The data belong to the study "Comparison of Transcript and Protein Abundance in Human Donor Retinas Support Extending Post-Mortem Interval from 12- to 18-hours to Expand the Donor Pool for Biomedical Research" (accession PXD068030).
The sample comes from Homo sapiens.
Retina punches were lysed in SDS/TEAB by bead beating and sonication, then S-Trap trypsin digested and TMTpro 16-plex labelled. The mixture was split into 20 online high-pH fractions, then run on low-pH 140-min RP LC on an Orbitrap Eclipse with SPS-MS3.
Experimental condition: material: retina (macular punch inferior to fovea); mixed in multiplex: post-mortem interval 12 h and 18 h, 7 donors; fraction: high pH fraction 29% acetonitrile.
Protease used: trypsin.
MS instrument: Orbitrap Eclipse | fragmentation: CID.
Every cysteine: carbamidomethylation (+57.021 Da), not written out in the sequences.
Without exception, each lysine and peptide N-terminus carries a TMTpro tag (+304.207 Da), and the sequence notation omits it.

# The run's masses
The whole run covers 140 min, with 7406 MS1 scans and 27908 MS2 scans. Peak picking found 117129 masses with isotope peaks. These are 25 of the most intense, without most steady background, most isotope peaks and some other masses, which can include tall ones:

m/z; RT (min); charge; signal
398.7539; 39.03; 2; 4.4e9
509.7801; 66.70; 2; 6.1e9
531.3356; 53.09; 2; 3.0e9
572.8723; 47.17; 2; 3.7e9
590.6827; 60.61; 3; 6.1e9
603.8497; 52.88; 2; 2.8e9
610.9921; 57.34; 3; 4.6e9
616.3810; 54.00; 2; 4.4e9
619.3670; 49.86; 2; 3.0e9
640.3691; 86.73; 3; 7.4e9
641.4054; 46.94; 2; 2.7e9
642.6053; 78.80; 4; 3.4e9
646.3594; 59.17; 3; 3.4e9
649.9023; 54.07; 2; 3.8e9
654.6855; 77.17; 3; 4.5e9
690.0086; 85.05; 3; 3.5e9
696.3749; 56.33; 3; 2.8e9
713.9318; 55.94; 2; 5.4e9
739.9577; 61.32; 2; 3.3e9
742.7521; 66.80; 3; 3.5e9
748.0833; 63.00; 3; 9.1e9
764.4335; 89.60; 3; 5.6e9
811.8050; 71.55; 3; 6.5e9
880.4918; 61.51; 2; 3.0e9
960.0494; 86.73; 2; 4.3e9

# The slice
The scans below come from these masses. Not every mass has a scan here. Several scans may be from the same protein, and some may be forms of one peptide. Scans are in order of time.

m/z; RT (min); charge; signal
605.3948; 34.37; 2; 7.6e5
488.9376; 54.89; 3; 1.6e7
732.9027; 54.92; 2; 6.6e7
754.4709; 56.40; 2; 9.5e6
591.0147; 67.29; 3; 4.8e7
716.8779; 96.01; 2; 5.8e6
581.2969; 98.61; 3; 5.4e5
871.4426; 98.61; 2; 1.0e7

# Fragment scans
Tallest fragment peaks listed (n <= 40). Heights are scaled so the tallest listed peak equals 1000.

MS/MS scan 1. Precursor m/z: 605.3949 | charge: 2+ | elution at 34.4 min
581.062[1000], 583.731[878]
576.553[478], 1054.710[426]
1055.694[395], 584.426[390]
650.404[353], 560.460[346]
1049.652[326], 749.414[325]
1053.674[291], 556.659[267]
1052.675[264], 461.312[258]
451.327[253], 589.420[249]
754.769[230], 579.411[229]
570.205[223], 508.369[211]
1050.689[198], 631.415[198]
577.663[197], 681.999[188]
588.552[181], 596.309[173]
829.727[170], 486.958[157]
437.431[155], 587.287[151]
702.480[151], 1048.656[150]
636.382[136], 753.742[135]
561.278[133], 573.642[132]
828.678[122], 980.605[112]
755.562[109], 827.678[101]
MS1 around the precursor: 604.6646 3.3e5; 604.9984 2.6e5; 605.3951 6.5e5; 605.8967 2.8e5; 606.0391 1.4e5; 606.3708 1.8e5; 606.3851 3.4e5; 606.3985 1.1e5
Sequence: GVVAAGK
Conf.: high, 90%
Source protein: MAGUK p55 subfamily member 2 (MPP2, Q14168)
Ion assignments: {"451.327": "y1", "461.312": "b2", "631.415": "b4", "650.404": "y4"}

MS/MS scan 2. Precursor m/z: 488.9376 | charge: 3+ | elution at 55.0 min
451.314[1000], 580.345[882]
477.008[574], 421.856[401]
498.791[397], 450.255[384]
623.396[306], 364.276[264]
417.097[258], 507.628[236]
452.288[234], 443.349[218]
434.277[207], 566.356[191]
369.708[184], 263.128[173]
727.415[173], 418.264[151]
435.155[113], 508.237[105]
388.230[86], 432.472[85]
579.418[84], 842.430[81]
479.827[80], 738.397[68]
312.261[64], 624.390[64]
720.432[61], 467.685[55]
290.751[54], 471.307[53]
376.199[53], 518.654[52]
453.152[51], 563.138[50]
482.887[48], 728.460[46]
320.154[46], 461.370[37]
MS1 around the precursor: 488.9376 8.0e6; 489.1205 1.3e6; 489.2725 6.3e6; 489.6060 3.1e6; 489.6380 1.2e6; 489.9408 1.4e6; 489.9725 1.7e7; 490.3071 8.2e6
Sequence: FQFDGDK
Conf.: very high, 99%
Source protein: 6-phosphogluconate dehydrogenase, decarboxylating (PGD, P52209)
Ion assignments: {"369.708": "y4++", "434.277": "y1-NH3", "435.155": "FDGD internal", "451.314": "y1", "452.288": "b1", "566.356": "y2", "580.345": "b2", "623.396": "y3", "624.390": "y3 13C", "727.415": "b3", "738.397": "y4", "842.430": "b4"}

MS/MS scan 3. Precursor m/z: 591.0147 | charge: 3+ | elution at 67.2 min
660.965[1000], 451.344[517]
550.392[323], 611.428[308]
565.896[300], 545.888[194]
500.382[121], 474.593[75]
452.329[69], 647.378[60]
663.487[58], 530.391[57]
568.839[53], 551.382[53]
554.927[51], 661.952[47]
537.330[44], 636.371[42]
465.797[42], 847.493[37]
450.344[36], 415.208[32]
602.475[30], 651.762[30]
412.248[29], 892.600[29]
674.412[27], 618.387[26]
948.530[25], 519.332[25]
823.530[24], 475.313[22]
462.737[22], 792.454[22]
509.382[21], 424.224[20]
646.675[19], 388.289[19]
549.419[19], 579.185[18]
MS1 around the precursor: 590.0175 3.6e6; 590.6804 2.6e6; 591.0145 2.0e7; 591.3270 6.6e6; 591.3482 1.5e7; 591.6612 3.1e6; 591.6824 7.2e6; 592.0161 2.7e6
Sequence: N[+0.9840]QVSLTCLVK
Conf.: moderate, 70%
Runners-up: NQ[+0.9840]VSLTCLVK (very low, 20%)
The fragments leave the site open.
Source protein: Immunoglobulin heavy constant gamma 2 (IGHG2, P01859) (or a close relative)
Ion assignments (top candidate): {"412.248": "y4++", "519.332": "y6++", "550.392": "y2", "647.378": "b3", "663.487": "y3", "823.530": "y4", "847.493": "b5", "948.530": "b6"}

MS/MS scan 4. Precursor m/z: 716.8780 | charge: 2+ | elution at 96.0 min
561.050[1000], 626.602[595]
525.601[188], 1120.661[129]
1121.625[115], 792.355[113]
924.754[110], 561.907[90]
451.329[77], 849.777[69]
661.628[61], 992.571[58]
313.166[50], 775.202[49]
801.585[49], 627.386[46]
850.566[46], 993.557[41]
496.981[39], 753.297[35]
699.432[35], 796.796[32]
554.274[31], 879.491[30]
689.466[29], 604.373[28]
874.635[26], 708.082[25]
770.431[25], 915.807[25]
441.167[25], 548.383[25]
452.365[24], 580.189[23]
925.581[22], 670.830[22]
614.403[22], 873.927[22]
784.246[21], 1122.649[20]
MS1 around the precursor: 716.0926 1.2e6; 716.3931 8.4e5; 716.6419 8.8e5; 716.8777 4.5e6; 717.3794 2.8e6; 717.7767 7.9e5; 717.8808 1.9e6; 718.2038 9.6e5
Sequence: IADQFLGAMY
Conf.: high, 85%
Runners-up: anything else (very low, 15%)
Source protein: Lysine-specific histone demethylase 1A (KDM1A, O60341)
Ion assignments: {"441.167": "y4", "554.274": "y5", "604.373": "b3", "879.491": "b5", "992.571": "b6", "1120.661": "b8"}

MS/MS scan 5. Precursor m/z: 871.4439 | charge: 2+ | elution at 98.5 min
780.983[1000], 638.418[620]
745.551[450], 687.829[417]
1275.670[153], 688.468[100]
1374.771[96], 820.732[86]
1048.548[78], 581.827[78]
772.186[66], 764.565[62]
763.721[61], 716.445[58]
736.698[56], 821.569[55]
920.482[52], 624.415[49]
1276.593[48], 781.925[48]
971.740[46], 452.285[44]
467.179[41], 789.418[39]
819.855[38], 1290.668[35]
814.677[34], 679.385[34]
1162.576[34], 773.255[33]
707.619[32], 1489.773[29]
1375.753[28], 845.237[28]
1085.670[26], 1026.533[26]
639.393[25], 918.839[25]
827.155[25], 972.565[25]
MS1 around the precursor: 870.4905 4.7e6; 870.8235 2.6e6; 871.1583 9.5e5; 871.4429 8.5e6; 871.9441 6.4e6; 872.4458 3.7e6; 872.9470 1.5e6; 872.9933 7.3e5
Sequence: FTYGFQNIVDAY
Conf.: high, 90%
Source protein: V-type proton ATPase 116 kDa subunit a 1 (ATP6V0A1, Q93050)
Ion assignments: {"452.285": "b1", "920.482": "b5", "1048.548": "b6", "1162.576": "b7", "1275.670": "b8", "1374.771": "b9", "1375.753": "b9 13C", "1489.773": "b10"}

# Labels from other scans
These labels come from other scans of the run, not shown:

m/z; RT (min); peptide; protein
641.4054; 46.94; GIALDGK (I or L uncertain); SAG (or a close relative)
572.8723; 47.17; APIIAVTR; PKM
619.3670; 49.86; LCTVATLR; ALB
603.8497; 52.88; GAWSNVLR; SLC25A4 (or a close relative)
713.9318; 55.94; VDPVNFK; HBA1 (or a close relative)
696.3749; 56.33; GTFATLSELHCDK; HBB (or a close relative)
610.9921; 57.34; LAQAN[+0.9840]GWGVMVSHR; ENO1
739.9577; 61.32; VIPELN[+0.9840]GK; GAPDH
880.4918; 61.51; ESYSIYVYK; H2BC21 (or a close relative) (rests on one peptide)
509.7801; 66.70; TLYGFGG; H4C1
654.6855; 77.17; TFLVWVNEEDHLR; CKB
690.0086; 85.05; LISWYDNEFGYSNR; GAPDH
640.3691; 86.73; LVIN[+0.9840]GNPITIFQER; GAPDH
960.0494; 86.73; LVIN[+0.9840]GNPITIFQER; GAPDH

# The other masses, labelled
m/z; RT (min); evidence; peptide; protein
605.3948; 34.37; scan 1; GVVAAGK; MPP2
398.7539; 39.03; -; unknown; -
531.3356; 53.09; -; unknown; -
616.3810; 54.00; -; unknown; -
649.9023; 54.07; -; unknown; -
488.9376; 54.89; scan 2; FQFDGDK; PGD
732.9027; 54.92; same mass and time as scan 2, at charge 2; FQFDGDK; PGD
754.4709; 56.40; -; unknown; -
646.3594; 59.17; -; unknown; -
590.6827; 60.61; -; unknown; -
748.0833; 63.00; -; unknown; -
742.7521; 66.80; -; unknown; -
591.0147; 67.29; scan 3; N[+0.9840]QVSLTCLVK (site uncertain); IGHG2 (or a close relative)
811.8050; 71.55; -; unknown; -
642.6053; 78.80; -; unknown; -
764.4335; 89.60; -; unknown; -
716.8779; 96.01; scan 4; IADQFLGAMY; KDM1A
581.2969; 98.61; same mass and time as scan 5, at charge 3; FTYGFQNIVDAY; ATP6V0A1
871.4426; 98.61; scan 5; FTYGFQNIVDAY; ATP6V0A1